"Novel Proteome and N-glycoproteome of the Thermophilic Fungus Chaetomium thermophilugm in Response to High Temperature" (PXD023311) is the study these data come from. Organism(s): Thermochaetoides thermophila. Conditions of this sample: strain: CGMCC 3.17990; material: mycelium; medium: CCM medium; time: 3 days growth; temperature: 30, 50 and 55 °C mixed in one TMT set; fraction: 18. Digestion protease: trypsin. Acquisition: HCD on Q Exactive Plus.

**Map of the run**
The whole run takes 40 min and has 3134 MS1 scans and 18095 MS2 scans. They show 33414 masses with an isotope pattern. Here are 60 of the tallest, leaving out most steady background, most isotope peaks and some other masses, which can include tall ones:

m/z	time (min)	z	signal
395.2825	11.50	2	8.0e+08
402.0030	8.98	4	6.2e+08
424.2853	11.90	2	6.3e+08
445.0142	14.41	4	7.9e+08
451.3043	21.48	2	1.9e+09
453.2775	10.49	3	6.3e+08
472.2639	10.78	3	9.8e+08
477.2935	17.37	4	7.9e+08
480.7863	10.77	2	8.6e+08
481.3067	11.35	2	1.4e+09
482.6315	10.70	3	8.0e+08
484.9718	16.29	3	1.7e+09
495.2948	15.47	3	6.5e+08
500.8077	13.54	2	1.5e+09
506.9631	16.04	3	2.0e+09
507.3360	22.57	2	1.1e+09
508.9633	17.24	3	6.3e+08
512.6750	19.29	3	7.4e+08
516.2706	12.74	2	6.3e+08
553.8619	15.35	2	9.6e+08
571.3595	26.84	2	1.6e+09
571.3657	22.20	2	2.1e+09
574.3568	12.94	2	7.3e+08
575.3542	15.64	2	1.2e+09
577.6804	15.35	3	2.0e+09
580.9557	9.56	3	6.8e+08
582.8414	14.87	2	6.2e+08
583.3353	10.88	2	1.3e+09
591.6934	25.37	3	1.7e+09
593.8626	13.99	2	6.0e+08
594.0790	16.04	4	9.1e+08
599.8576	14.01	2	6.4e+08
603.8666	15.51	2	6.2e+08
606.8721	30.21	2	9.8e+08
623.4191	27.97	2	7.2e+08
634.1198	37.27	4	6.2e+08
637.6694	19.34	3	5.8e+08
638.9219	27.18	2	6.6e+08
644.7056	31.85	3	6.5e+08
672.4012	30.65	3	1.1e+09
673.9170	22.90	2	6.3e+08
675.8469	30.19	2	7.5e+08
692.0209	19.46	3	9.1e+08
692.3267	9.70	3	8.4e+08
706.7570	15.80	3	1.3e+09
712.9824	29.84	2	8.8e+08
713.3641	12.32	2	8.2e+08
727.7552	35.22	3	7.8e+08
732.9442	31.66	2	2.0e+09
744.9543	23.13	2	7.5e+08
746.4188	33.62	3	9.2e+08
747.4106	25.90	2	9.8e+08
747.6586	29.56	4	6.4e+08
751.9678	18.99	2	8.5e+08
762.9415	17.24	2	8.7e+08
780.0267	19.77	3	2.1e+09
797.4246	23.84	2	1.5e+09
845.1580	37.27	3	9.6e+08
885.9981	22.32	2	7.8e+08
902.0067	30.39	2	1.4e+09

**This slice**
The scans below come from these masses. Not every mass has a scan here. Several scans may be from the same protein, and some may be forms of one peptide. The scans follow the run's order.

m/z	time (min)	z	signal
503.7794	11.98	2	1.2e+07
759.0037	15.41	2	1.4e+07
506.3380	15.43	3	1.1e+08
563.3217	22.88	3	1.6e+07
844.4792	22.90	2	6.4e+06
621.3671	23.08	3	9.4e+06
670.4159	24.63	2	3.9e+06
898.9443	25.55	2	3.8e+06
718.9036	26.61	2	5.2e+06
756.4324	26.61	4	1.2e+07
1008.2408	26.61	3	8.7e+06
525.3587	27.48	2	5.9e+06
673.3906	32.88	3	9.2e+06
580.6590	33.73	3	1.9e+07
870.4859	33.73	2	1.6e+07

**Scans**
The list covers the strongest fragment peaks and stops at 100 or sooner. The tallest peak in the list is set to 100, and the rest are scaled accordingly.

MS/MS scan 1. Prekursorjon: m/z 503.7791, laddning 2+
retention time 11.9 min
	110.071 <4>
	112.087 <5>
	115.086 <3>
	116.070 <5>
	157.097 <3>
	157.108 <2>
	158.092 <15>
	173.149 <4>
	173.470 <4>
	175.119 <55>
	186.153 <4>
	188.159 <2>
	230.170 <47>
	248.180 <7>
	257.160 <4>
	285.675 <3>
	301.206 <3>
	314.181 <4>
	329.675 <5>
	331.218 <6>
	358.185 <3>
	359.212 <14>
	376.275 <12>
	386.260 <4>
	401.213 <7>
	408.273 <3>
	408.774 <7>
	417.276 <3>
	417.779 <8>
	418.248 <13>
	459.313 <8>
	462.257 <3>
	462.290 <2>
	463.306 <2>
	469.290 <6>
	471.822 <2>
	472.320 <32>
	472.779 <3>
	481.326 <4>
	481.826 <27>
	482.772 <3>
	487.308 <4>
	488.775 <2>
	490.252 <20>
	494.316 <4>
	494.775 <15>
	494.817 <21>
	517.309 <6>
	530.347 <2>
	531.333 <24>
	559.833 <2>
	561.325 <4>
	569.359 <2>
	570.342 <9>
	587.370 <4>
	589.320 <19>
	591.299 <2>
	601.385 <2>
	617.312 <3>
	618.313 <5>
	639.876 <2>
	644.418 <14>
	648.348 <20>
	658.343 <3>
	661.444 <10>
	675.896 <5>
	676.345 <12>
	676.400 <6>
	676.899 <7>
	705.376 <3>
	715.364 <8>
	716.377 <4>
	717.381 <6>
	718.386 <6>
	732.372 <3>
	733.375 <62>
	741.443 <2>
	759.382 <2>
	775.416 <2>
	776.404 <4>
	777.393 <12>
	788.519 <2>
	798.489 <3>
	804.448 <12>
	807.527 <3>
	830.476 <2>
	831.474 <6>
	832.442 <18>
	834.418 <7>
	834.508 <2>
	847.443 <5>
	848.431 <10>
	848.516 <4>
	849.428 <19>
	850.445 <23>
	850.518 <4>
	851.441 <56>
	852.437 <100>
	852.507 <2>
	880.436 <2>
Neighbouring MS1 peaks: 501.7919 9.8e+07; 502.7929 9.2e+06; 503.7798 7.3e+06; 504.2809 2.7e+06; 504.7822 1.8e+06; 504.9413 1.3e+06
Top hit: (+229.16)-EMVSGVR
Conf.: 99%
From: biotin synthase (CTHT_0019570, G0S341, Chaetomium thermophilum)
Fragment annotation: 175.12 is y1 +R | 517.31 is y5 | 648.35 is y6 +M | 359.21 is b1 +(+229.16)-E | 490.25 is b2 +M | 589.32 is b3 +V | 733.38 is b5 +SG | 832.44 is b6 +V | 157.11 is y1-H2O | 158.09 is y1-NH3 | 257.16 is y2-NH3 | 314.18 is y3-NH3 | 401.21 is y4-NH3 | 658.34 is b4-H2O | 715.36 is b5-H2O | 331.22 is a1 | 462.26 is a2 | 561.33 is a3 | 705.38 is a5 | 804.45 is a6 | 494.78 is parent-H2O²⁺ | 112.09 is immonium R-NH3 | 230.17 is cleaved tag

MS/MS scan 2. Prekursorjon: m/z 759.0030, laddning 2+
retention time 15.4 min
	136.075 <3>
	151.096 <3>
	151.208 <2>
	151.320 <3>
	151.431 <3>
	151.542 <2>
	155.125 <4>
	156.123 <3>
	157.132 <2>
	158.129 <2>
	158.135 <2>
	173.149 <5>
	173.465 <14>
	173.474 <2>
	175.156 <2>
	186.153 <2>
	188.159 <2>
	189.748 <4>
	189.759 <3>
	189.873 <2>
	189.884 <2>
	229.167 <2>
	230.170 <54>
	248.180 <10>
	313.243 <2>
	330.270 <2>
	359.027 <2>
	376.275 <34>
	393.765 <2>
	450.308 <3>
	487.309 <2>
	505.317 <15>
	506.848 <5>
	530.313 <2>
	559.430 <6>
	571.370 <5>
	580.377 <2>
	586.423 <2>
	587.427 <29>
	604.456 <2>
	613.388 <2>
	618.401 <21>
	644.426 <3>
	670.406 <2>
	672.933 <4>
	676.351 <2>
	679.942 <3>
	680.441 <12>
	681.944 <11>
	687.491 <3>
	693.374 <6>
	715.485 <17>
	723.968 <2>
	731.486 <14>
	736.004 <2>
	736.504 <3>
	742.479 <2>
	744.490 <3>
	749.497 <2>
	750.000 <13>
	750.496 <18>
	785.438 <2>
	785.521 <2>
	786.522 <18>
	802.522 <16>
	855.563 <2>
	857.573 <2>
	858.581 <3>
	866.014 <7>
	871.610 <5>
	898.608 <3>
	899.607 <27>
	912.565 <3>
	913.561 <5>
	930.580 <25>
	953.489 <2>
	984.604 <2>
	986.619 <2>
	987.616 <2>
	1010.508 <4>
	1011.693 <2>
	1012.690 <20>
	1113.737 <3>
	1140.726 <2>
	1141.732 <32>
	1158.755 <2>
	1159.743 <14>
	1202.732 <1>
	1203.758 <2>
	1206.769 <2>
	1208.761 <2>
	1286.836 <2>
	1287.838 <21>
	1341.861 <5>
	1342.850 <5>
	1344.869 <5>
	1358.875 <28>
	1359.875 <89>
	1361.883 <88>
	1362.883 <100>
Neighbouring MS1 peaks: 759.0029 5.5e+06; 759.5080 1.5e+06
Top hit: (+229.16)-K(+229.16)QAILEK(+229.16)
Conf.: 99%
From: Uncharacterized protein (CTHT_0028990, G0S812, Chaetomium thermophilum)
Fragment annotation: 376.28 is y1 +K(+229.16) | 505.32 is y2 +E | 618.40 is y3 +L | 731.49 is y4 +I | 802.52 is y5 +A | 930.58 is y6 +Q | 587.43 is b1 +(+229.16)-K(+229.16) | 715.49 is b2 +Q | 786.52 is b3 +A | 899.61 is b4 +I | 450.31 is b4²⁺ | 1012.69 is b5 +L | 506.85 is b5²⁺ | 1141.73 is b6 +E | 571.37 is b6²⁺ | 487.31 is y2-H2O | 912.57 is y6-H2O | 913.56 is y6-NH3 | 559.43 is a1 | 687.49 is a2 | 871.61 is a4 | 1113.74 is a6 | 750.00 is parent-H2O²⁺ | 750.50 is parent-NH3²⁺ | 230.17 is cleaved tag

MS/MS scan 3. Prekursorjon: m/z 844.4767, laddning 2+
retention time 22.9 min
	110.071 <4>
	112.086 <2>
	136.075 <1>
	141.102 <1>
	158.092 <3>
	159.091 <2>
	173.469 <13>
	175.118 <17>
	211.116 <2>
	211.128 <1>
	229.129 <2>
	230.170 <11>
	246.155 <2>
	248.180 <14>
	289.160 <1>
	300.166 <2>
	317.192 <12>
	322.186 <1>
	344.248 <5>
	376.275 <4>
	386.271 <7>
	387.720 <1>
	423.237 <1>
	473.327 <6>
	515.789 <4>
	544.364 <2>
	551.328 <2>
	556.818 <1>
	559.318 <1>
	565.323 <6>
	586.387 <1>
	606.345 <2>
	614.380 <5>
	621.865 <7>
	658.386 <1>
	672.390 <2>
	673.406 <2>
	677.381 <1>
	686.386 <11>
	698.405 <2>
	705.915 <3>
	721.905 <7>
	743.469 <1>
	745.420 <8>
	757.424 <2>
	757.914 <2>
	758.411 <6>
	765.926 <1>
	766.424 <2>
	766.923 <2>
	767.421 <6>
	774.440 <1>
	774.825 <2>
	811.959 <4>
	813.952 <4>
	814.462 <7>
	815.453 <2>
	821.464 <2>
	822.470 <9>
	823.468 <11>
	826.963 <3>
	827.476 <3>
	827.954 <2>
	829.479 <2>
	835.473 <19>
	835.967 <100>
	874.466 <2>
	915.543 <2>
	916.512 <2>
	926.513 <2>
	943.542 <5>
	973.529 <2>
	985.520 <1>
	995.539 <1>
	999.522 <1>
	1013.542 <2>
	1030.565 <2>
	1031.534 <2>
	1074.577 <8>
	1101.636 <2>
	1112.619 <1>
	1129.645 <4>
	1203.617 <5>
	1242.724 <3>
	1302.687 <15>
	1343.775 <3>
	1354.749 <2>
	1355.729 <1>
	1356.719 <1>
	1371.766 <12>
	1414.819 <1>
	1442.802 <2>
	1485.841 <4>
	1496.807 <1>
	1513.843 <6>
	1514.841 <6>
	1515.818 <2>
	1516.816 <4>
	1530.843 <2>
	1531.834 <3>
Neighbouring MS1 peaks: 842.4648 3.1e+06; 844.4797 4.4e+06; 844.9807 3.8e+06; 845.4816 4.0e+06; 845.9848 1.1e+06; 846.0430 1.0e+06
Top hit: (+229.16)-RVETVESVLEAAR
Conf.: 99%
From: biotin synthase (CTHT_0019570, G0S341, Chaetomium thermophilum)
Fragment annotation: 175.12 is y1 +R | 246.16 is y2 +A | 317.19 is y3 +A | 559.32 is y5 +LE | 658.39 is y6 +V | 745.42 is y7 +S | 874.47 is y8 +E | 973.53 is y9 +V | 1074.58 is y10 +T | 1203.62 is y11 +E | 1302.69 is y12 +V | 386.27 is b1 +(+229.16)-R | 614.38 is b3 +VE | 943.54 is b6 +TVE | 1030.57 is b7 +S | 515.79 is b7²⁺ | 1129.65 is b8 +V | 565.32 is b8²⁺ | 1242.72 is b9 +L | 621.87 is b9²⁺ | 1371.77 is b10 +E | 686.39 is b10²⁺ | 1442.80 is b11 +A | 721.91 is b11²⁺ | 1513.84 is b12 +A | 757.42 is b12²⁺ | 158.09 is y1-NH3 | 229.13 is y2-NH3 | 300.17 is y3-NH3 | 698.41 is b4-NH3 | 926.51 is b6-NH3 | 1013.54 is b7-NH3 | 1112.62 is b8-NH3 | 1354.75 is b10-NH3 | 677.38 is b10-H2O²⁺ | 1496.81 is b12-NH3 | 586.39 is a3 | 915.54 is a6 | 1343.78 is a10 | 1485.84 is a12 | 835.47 is parent-H2O²⁺ | 835.97 is parent-NH3²⁺ | 112.09 is immonium R-NH3 | 230.17 is cleaved tag | 1514.84 is b12 M+1

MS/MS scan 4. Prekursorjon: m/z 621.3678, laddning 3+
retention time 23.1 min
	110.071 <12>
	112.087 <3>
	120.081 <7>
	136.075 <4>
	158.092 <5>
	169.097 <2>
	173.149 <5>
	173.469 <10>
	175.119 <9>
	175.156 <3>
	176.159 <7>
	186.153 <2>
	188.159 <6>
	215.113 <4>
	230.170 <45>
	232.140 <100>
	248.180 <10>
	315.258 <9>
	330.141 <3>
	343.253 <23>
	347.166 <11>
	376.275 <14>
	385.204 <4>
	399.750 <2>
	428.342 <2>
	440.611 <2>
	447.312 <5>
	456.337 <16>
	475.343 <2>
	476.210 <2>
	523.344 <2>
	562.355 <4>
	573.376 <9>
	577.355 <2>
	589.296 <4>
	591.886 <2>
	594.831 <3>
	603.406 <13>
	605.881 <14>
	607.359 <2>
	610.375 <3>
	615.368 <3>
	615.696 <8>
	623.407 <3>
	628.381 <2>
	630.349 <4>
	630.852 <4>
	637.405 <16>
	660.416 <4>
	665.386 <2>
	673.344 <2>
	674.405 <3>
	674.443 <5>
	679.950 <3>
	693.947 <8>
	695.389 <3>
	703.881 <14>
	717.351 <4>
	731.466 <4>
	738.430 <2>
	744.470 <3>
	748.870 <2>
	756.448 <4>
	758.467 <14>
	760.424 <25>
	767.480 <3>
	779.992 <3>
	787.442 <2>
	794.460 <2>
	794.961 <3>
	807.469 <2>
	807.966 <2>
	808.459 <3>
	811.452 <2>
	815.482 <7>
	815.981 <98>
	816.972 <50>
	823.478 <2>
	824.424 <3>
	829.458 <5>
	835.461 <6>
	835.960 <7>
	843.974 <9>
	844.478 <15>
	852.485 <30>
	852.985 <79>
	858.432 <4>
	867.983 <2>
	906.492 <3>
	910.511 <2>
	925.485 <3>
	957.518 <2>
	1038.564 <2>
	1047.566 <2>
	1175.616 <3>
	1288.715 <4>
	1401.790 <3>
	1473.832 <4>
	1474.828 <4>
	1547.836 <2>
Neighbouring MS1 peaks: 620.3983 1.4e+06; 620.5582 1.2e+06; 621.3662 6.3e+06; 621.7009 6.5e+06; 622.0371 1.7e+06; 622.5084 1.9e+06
Top hit: unidentified

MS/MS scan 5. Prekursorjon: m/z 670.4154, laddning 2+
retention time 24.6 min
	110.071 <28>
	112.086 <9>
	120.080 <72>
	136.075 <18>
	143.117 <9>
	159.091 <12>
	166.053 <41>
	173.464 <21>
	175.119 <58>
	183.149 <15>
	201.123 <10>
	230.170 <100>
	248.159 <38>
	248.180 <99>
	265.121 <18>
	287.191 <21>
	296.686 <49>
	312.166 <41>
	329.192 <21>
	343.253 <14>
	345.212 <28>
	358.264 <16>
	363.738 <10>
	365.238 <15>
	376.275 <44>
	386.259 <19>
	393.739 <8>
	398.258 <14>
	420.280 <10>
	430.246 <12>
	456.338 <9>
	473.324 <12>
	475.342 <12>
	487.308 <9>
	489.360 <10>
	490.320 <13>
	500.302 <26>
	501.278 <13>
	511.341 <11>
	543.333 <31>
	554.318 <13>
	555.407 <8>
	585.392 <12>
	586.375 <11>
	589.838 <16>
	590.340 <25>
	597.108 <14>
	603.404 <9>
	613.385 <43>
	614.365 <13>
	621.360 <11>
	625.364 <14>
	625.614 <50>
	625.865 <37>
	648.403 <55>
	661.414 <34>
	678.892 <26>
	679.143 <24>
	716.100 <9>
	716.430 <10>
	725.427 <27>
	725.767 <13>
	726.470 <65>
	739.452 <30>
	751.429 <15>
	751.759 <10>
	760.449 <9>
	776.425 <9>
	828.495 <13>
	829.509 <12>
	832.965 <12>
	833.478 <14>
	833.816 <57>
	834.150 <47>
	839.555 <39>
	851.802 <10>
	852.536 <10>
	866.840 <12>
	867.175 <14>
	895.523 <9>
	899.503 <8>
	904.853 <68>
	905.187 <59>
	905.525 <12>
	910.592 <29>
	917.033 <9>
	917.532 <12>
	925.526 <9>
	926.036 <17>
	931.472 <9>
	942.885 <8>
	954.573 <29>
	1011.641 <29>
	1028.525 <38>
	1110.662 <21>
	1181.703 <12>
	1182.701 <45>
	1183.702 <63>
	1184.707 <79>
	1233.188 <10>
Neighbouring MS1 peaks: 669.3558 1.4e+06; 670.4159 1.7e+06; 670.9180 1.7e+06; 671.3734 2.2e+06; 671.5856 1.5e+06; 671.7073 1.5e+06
Top hit: (+229.16)-GVNILIATPGR
Conf.: 50%
Alternatives: (+229.16)-GVNLLIATPGR (50%)
From: ATP-dependent RNA helicase (CTHT_0030850, G0S463, Chaetomium thermophilum)
Fragment annotation, taking the likeliest candidate: 175.12 is y1 +R | 329.19 is y3 +PG | 430.25 is y4 +T | 501.28 is y5 +A | 614.37 is y6 +I | 954.57 is y9 +NIL | 287.19 is b1 +(+229.16)-G | 386.26 is b2 +V | 500.30 is b3 +N | 613.39 is b4 +I | 726.47 is b5 +L | 839.56 is b6 +I | 910.59 is b7 +A | 1011.64 is b8 +T | 312.17 is y3-NH3 | 358.26 is a2 | 585.39 is a4 | 661.41 is parent-H2O²⁺ | 112.09 is immonium R-NH3 | 230.17 is cleaved tag

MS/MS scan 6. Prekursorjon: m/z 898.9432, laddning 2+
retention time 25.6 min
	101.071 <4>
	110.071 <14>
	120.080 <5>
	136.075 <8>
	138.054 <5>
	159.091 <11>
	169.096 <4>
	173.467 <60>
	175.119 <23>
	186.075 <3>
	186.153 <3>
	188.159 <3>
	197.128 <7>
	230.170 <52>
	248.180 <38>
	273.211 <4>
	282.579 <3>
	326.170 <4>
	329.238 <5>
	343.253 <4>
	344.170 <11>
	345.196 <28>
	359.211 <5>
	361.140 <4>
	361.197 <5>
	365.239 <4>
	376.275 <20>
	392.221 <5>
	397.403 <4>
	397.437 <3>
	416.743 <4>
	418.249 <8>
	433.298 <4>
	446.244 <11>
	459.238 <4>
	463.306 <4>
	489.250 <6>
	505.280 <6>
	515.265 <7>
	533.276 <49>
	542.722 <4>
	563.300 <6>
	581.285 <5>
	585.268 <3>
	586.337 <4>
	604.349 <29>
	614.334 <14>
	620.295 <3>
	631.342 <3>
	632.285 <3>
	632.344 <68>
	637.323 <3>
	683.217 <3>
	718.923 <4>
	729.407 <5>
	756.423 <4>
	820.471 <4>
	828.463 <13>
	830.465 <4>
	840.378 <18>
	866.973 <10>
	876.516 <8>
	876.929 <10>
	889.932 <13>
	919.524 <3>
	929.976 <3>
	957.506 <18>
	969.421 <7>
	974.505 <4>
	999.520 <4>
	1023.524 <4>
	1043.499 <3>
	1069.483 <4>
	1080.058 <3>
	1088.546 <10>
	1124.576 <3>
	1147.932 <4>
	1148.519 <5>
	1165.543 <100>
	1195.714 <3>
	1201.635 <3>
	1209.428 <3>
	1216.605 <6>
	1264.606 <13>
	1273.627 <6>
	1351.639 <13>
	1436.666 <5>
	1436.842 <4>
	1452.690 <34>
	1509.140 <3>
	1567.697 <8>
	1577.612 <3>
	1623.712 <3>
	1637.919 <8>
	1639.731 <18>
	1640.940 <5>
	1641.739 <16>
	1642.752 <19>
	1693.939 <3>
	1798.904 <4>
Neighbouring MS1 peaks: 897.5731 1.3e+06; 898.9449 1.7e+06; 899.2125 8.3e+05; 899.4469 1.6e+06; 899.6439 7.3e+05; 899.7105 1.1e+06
Top hit: (+229.16)-DTSVPVEMQGYWR
Conf.: 99%
From: Putative chromatin structure-remodeling complex protein (CTHT_0030980, G0S475, Chaetomium thermophilum)
Fragment annotation: 175.12 is y1 +R | 361.20 is y2 +W | 581.29 is y4 +GY | 840.38 is y6 +MQ | 969.42 is y7 +E | 1165.54 is y9 +PV | 1264.61 is y10 +V | 1351.64 is y11 +S | 1452.69 is y12 +T | 345.20 is b1 +(+229.16)-D | 446.24 is b2 +T | 533.28 is b3 +S | 632.34 is b4 +V | 828.46 is b6 +PV | 957.51 is b7 +E | 1088.55 is b8 +M | 1216.61 is b9 +Q | 1273.63 is b10 +G | 344.17 is y2-NH3 | 1148.52 is y9-NH3 | 515.27 is b3-H2O | 614.33 is b4-H2O | 418.25 is a2 | 505.28 is a3 | 604.35 is a4 | 889.93 is parent-H2O²⁺ | 197.13 is int VP | 326.17 is int PVE | 585.27 is int PVEMQ | 101.07 is immonium Q | 136.08 is immonium Y | 159.09 is immonium W | 230.17 is cleaved tag

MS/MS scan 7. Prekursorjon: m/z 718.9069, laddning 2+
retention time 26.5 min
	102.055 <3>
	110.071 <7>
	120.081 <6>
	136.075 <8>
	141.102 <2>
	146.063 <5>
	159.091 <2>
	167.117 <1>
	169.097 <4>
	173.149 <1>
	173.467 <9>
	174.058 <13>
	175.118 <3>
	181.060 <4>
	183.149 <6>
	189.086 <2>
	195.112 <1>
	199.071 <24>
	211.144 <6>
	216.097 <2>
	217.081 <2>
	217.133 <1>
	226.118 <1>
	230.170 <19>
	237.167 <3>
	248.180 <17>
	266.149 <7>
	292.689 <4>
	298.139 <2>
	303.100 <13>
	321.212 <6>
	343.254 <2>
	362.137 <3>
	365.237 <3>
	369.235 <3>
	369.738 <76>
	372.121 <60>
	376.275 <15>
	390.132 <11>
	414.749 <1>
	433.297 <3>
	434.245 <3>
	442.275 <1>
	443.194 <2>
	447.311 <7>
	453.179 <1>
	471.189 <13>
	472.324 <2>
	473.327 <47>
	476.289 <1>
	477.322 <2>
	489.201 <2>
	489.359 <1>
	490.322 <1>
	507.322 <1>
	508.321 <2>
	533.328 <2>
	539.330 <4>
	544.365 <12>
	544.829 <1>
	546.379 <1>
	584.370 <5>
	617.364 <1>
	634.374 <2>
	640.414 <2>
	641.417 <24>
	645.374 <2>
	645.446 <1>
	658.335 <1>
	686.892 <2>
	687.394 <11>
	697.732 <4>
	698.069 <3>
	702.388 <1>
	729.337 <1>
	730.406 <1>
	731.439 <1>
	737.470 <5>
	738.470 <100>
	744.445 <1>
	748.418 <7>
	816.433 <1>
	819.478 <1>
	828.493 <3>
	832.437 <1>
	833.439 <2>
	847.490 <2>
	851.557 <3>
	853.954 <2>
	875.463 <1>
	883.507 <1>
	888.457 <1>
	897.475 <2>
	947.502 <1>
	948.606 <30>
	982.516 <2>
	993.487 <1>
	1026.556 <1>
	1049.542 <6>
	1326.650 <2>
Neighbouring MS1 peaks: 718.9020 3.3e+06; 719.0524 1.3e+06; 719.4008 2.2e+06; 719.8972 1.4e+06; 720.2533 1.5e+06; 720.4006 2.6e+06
Top hit: (+42.01)-MESVPLPPAPK(+229.16)
Conf.: 99%
From: AB hydrolase-1 domain-containing protein (CTHT_0066880, G0SGM6, Chaetomium thermophilum)
Fragment annotation: 376.28 is y1 +K(+229.16) | 473.33 is y2 +P | 544.37 is y3 +A | 641.42 is y4 +P | 738.47 is y5 +P | 369.74 is y5²⁺ | 851.56 is y6 +L | 948.61 is y7 +P | 174.06 is b1 +(+42.01)-M | 303.10 is b2 +E | 390.13 is b3 +S | 489.20 is b4 +V | 372.12 is b3-H2O | 471.19 is b4-H2O | 146.06 is a1 | 362.14 is a3 | 141.10 is int PA-CO | 167.12 is int PP-CO | 169.10 is int PA | 183.15 is int PL-CO | 189.09 is int ES-CO | 195.11 is int PP | 199.07 is int ES-H2O | 211.14 is int PL | 217.08 is int ES | 266.15 is int PPA | 476.29 is int PLPPA | 102.06 is immonium E | 230.17 is cleaved tag

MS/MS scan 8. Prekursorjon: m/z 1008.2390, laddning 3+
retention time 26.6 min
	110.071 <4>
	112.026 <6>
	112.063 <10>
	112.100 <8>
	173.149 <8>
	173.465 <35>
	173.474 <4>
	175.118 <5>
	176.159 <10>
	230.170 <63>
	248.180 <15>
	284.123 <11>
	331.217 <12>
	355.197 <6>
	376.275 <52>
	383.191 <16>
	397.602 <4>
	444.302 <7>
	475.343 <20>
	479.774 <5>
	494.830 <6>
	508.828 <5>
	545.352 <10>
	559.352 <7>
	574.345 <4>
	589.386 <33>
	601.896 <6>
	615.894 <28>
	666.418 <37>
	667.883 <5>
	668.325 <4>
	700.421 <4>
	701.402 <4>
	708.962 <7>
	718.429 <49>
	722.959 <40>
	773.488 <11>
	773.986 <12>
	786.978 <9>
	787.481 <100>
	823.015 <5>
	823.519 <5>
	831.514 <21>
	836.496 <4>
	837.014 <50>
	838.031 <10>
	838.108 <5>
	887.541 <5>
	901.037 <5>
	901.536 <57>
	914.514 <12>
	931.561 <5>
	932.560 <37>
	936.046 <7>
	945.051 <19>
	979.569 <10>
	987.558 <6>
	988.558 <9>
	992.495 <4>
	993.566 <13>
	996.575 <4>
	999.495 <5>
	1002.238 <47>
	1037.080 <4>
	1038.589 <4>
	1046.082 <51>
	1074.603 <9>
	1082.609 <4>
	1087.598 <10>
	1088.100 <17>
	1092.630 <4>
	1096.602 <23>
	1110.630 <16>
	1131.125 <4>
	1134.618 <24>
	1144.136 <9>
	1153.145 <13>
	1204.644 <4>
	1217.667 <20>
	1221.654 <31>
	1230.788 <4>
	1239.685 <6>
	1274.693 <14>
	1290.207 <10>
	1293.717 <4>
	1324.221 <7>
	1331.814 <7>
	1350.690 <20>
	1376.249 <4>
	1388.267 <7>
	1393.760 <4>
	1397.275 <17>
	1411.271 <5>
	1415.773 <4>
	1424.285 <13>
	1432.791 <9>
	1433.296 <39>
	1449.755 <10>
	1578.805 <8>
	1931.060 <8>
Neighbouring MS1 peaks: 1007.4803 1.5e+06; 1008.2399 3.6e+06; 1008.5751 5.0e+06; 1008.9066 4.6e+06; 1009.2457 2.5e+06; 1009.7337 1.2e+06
Top hit: unidentified

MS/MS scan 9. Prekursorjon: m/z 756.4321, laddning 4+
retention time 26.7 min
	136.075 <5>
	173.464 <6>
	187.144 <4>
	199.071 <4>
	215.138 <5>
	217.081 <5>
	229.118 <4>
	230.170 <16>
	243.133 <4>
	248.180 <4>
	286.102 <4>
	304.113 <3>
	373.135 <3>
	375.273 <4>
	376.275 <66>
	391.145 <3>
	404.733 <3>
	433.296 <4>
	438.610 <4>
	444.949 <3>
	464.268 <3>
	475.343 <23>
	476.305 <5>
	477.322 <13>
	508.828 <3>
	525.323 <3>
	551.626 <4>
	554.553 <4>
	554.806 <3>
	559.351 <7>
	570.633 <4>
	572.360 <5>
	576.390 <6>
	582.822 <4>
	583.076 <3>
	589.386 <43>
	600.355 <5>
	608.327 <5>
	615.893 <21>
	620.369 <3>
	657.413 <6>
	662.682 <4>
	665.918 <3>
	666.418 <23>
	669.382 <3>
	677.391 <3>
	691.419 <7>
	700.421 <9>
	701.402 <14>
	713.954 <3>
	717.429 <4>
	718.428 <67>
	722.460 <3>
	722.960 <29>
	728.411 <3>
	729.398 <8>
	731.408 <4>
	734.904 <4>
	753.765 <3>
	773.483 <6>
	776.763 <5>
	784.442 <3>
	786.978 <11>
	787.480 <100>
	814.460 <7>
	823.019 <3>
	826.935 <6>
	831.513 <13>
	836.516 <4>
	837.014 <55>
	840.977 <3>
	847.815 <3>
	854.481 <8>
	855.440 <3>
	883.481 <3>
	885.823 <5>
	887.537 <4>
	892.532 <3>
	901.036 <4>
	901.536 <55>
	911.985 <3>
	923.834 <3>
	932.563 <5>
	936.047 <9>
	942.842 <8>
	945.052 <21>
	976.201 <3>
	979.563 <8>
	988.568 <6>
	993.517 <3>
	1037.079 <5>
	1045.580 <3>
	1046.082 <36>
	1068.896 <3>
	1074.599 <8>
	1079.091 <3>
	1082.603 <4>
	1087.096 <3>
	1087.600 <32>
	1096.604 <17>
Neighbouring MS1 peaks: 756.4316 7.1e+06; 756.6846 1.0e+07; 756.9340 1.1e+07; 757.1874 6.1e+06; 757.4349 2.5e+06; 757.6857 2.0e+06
Top hit: no reliable match

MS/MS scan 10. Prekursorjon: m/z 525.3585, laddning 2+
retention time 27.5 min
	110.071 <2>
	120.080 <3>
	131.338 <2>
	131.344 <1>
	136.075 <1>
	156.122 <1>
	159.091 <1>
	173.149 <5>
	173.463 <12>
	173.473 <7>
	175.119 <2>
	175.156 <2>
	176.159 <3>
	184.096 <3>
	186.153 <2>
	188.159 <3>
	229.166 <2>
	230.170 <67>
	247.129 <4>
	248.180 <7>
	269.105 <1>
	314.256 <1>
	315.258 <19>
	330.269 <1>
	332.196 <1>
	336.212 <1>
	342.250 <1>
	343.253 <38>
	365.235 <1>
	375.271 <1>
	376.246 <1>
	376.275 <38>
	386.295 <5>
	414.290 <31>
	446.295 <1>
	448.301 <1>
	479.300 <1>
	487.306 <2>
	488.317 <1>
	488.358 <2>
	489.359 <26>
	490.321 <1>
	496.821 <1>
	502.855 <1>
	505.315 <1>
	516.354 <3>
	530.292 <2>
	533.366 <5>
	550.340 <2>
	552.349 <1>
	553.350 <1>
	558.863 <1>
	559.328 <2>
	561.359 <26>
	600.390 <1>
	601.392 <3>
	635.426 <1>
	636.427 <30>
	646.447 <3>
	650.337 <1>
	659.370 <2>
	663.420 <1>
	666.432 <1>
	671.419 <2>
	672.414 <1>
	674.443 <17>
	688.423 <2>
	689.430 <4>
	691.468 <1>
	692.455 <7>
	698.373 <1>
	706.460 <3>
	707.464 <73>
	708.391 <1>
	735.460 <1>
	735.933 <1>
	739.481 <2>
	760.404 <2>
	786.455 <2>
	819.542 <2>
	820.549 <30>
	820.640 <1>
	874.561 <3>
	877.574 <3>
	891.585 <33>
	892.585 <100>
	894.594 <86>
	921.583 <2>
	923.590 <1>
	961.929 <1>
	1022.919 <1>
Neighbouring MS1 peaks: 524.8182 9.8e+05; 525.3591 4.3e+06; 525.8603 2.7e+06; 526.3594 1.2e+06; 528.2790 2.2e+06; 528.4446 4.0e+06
Top hit: unassigned

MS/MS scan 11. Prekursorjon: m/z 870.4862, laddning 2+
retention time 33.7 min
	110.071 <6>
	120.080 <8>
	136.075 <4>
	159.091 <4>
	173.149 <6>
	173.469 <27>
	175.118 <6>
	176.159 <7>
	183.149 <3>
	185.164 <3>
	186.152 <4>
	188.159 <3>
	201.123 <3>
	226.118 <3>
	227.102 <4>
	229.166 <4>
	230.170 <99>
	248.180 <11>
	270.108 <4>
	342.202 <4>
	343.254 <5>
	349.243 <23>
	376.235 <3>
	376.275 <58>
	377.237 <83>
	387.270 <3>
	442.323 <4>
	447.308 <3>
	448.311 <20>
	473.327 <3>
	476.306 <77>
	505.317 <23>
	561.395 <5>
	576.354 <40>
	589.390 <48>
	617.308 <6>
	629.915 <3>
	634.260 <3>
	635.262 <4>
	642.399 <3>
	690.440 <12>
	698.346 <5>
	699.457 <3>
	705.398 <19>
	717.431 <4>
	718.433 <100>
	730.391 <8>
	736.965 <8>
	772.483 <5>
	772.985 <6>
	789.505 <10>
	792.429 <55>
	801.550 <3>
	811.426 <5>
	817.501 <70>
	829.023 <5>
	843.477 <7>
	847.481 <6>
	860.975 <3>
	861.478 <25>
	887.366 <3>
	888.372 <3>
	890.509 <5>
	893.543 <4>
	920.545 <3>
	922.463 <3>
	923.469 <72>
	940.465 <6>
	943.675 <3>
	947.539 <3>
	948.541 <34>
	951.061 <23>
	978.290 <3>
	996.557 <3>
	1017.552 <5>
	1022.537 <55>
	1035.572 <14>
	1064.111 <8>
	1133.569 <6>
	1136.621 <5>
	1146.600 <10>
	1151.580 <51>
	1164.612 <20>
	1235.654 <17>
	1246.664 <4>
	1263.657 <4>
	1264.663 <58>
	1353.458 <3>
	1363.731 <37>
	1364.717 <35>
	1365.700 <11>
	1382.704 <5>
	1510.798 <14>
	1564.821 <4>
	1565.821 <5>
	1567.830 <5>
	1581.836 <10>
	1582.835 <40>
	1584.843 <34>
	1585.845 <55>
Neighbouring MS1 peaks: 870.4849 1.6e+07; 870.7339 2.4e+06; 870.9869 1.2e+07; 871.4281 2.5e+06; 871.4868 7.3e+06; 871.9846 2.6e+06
Top hit: (+229.16)-FVLEVMSEAEK(+229.16)
Conf.: 99%
From: AB hydrolase-1 domain-containing protein (CTHT_0066880, G0SGM6, Chaetomium thermophilum)
Fragment annotation: 376.28 is y1 +K(+229.16) | 505.32 is y2 +E | 576.35 is y3 +A | 705.40 is y4 +E | 792.43 is y5 +S | 923.47 is y6 +M | 1022.54 is y7 +V | 1151.58 is y8 +E | 1264.66 is y9 +L | 1363.73 is y10 +V | 377.24 is b1 +(+229.16)-F | 476.31 is b2 +V | 589.39 is b3 +L | 718.43 is b4 +E | 817.50 is b5 +V | 948.54 is b6 +M | 1035.57 is b7 +S | 1164.61 is b8 +E | 1235.65 is b9 +A | 1133.57 is y8-H2O | 1246.66 is y9-H2O | 1146.60 is b8-H2O | 349.24 is a1 | 448.31 is a2 | 561.40 is a3 | 690.44 is a4 | 789.51 is a5 | 920.55 is a6 | 1136.62 is a8 | 861.48 is parent-H2O²⁺ | 342.20 is int VLE | 120.08 is immonium F | 230.17 is cleaved tag

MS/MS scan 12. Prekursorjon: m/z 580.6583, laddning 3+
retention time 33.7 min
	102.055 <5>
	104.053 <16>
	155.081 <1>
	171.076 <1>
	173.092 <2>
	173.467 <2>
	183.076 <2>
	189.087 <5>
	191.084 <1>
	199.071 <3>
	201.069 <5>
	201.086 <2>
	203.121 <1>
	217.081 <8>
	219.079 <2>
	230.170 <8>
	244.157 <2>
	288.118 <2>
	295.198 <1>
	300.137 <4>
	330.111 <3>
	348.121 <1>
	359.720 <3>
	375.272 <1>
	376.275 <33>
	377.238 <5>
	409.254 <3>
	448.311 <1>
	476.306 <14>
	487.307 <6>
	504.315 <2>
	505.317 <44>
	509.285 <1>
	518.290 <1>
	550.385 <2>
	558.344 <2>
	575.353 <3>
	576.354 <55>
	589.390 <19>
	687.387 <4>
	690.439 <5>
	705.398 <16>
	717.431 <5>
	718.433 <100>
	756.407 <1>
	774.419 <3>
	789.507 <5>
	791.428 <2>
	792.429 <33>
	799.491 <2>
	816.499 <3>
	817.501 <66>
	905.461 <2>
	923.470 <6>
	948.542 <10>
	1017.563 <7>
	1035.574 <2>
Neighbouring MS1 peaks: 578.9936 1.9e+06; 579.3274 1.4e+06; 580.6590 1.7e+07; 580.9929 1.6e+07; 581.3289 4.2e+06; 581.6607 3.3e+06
Same neutral mass as scan 11, at another charge and at about the same time. Recurring here: that scan's b6, b7, y1, y2, y3, y4, y5 and y6.
Top hit: (+229.16)-FVLEVMSEAEK(+229.16)
Conf.: 99%
From: AB hydrolase-1 domain-containing protein (CTHT_0066880, G0SGM6, Chaetomium thermophilum)
Fragment annotation: 376.28 is y1 +K(+229.16) | 505.32 is y2 +E | 576.35 is y3 +A | 705.40 is y4 +E | 792.43 is y5 +S | 923.47 is y6 +M | 377.24 is b1 +(+229.16)-F | 476.31 is b2 +V | 589.39 is b3 +L | 718.43 is b4 +E | 817.50 is b5 +V | 948.54 is b6 +M | 1035.57 is b7 +S | 487.31 is y2-H2O | 244.16 is y2-H2O²⁺ | 558.34 is y3-H2O | 687.39 is y4-H2O | 774.42 is y5-H2O | 905.46 is y6-H2O | 799.49 is b5-H2O | 1017.56 is b7-H2O | 448.31 is a2 | 690.44 is a4 | 789.51 is a5 | 173.09 is int EA-CO | 183.08 is int EA-H2O | 189.09 is int SE-CO | 191.08 is int MS-CO | 199.07 is int SE-H2O | 201.07 is int MS-H2O | 201.09 is int EA | 217.08 is int SE | 219.08 is int MS | 288.12 is int SEA | 330.11 is int MSE-H2O | 348.12 is int MSE | 102.06 is immonium E | 104.05 is immonium M | 230.17 is cleaved tag

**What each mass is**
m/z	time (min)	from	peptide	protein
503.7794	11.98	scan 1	(+229.16)-EMVSGVR	biotin synthase (G0S341)
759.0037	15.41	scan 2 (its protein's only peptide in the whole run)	(+229.16)-K(+229.16)QAILEK(+229.16)	Uncharacterized protein (G0S812) (rests on one peptide)
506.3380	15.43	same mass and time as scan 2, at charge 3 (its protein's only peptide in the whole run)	(+229.16)-K(+229.16)QAILEK(+229.16)	Uncharacterized protein (G0S812) (rests on one peptide)
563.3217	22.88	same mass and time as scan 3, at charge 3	(+229.16)-RVETVESVLEAAR	biotin synthase (G0S341)
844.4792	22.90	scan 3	(+229.16)-RVETVESVLEAAR	biotin synthase (G0S341)
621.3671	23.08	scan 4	unknown	-
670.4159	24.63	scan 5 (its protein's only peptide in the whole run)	(+229.16)-GVNILIATPGR (I or L uncertain)	ATP-dependent RNA helicase (G0S463) (rests on one peptide)
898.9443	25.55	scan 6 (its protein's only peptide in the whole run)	(+229.16)-DTSVPVEMQGYWR	Putative chromatin structure-remodeling complex protein (G0S475) (rests on one peptide)
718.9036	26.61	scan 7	(+42.01)-MESVPLPPAPK(+229.16)	AB hydrolase-1 domain-containing protein (G0SGM6)
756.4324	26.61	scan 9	unknown	-
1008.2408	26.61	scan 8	unknown	-
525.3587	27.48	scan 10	unknown	-
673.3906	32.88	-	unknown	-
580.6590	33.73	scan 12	(+229.16)-FVLEVMSEAEK(+229.16)	AB hydrolase-1 domain-containing protein (G0SGM6)
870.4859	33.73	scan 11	(+229.16)-FVLEVMSEAEK(+229.16)	AB hydrolase-1 domain-containing protein (G0SGM6)

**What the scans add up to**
- Scans 1 and 3: 2 peptides of biotin synthase (CTHT_0019570, G0S341, Chaetomium thermophilum). These scans cover residues 101-113 and 144-150 of its 1062 residues.
- Scans 7, 11 and 12: 2 peptides of AB hydrolase-1 domain-containing protein (CTHT_0066880, G0SGM6, Chaetomium thermophilum). These scans cover residues 1-11 and 310-320 of its 331 residues.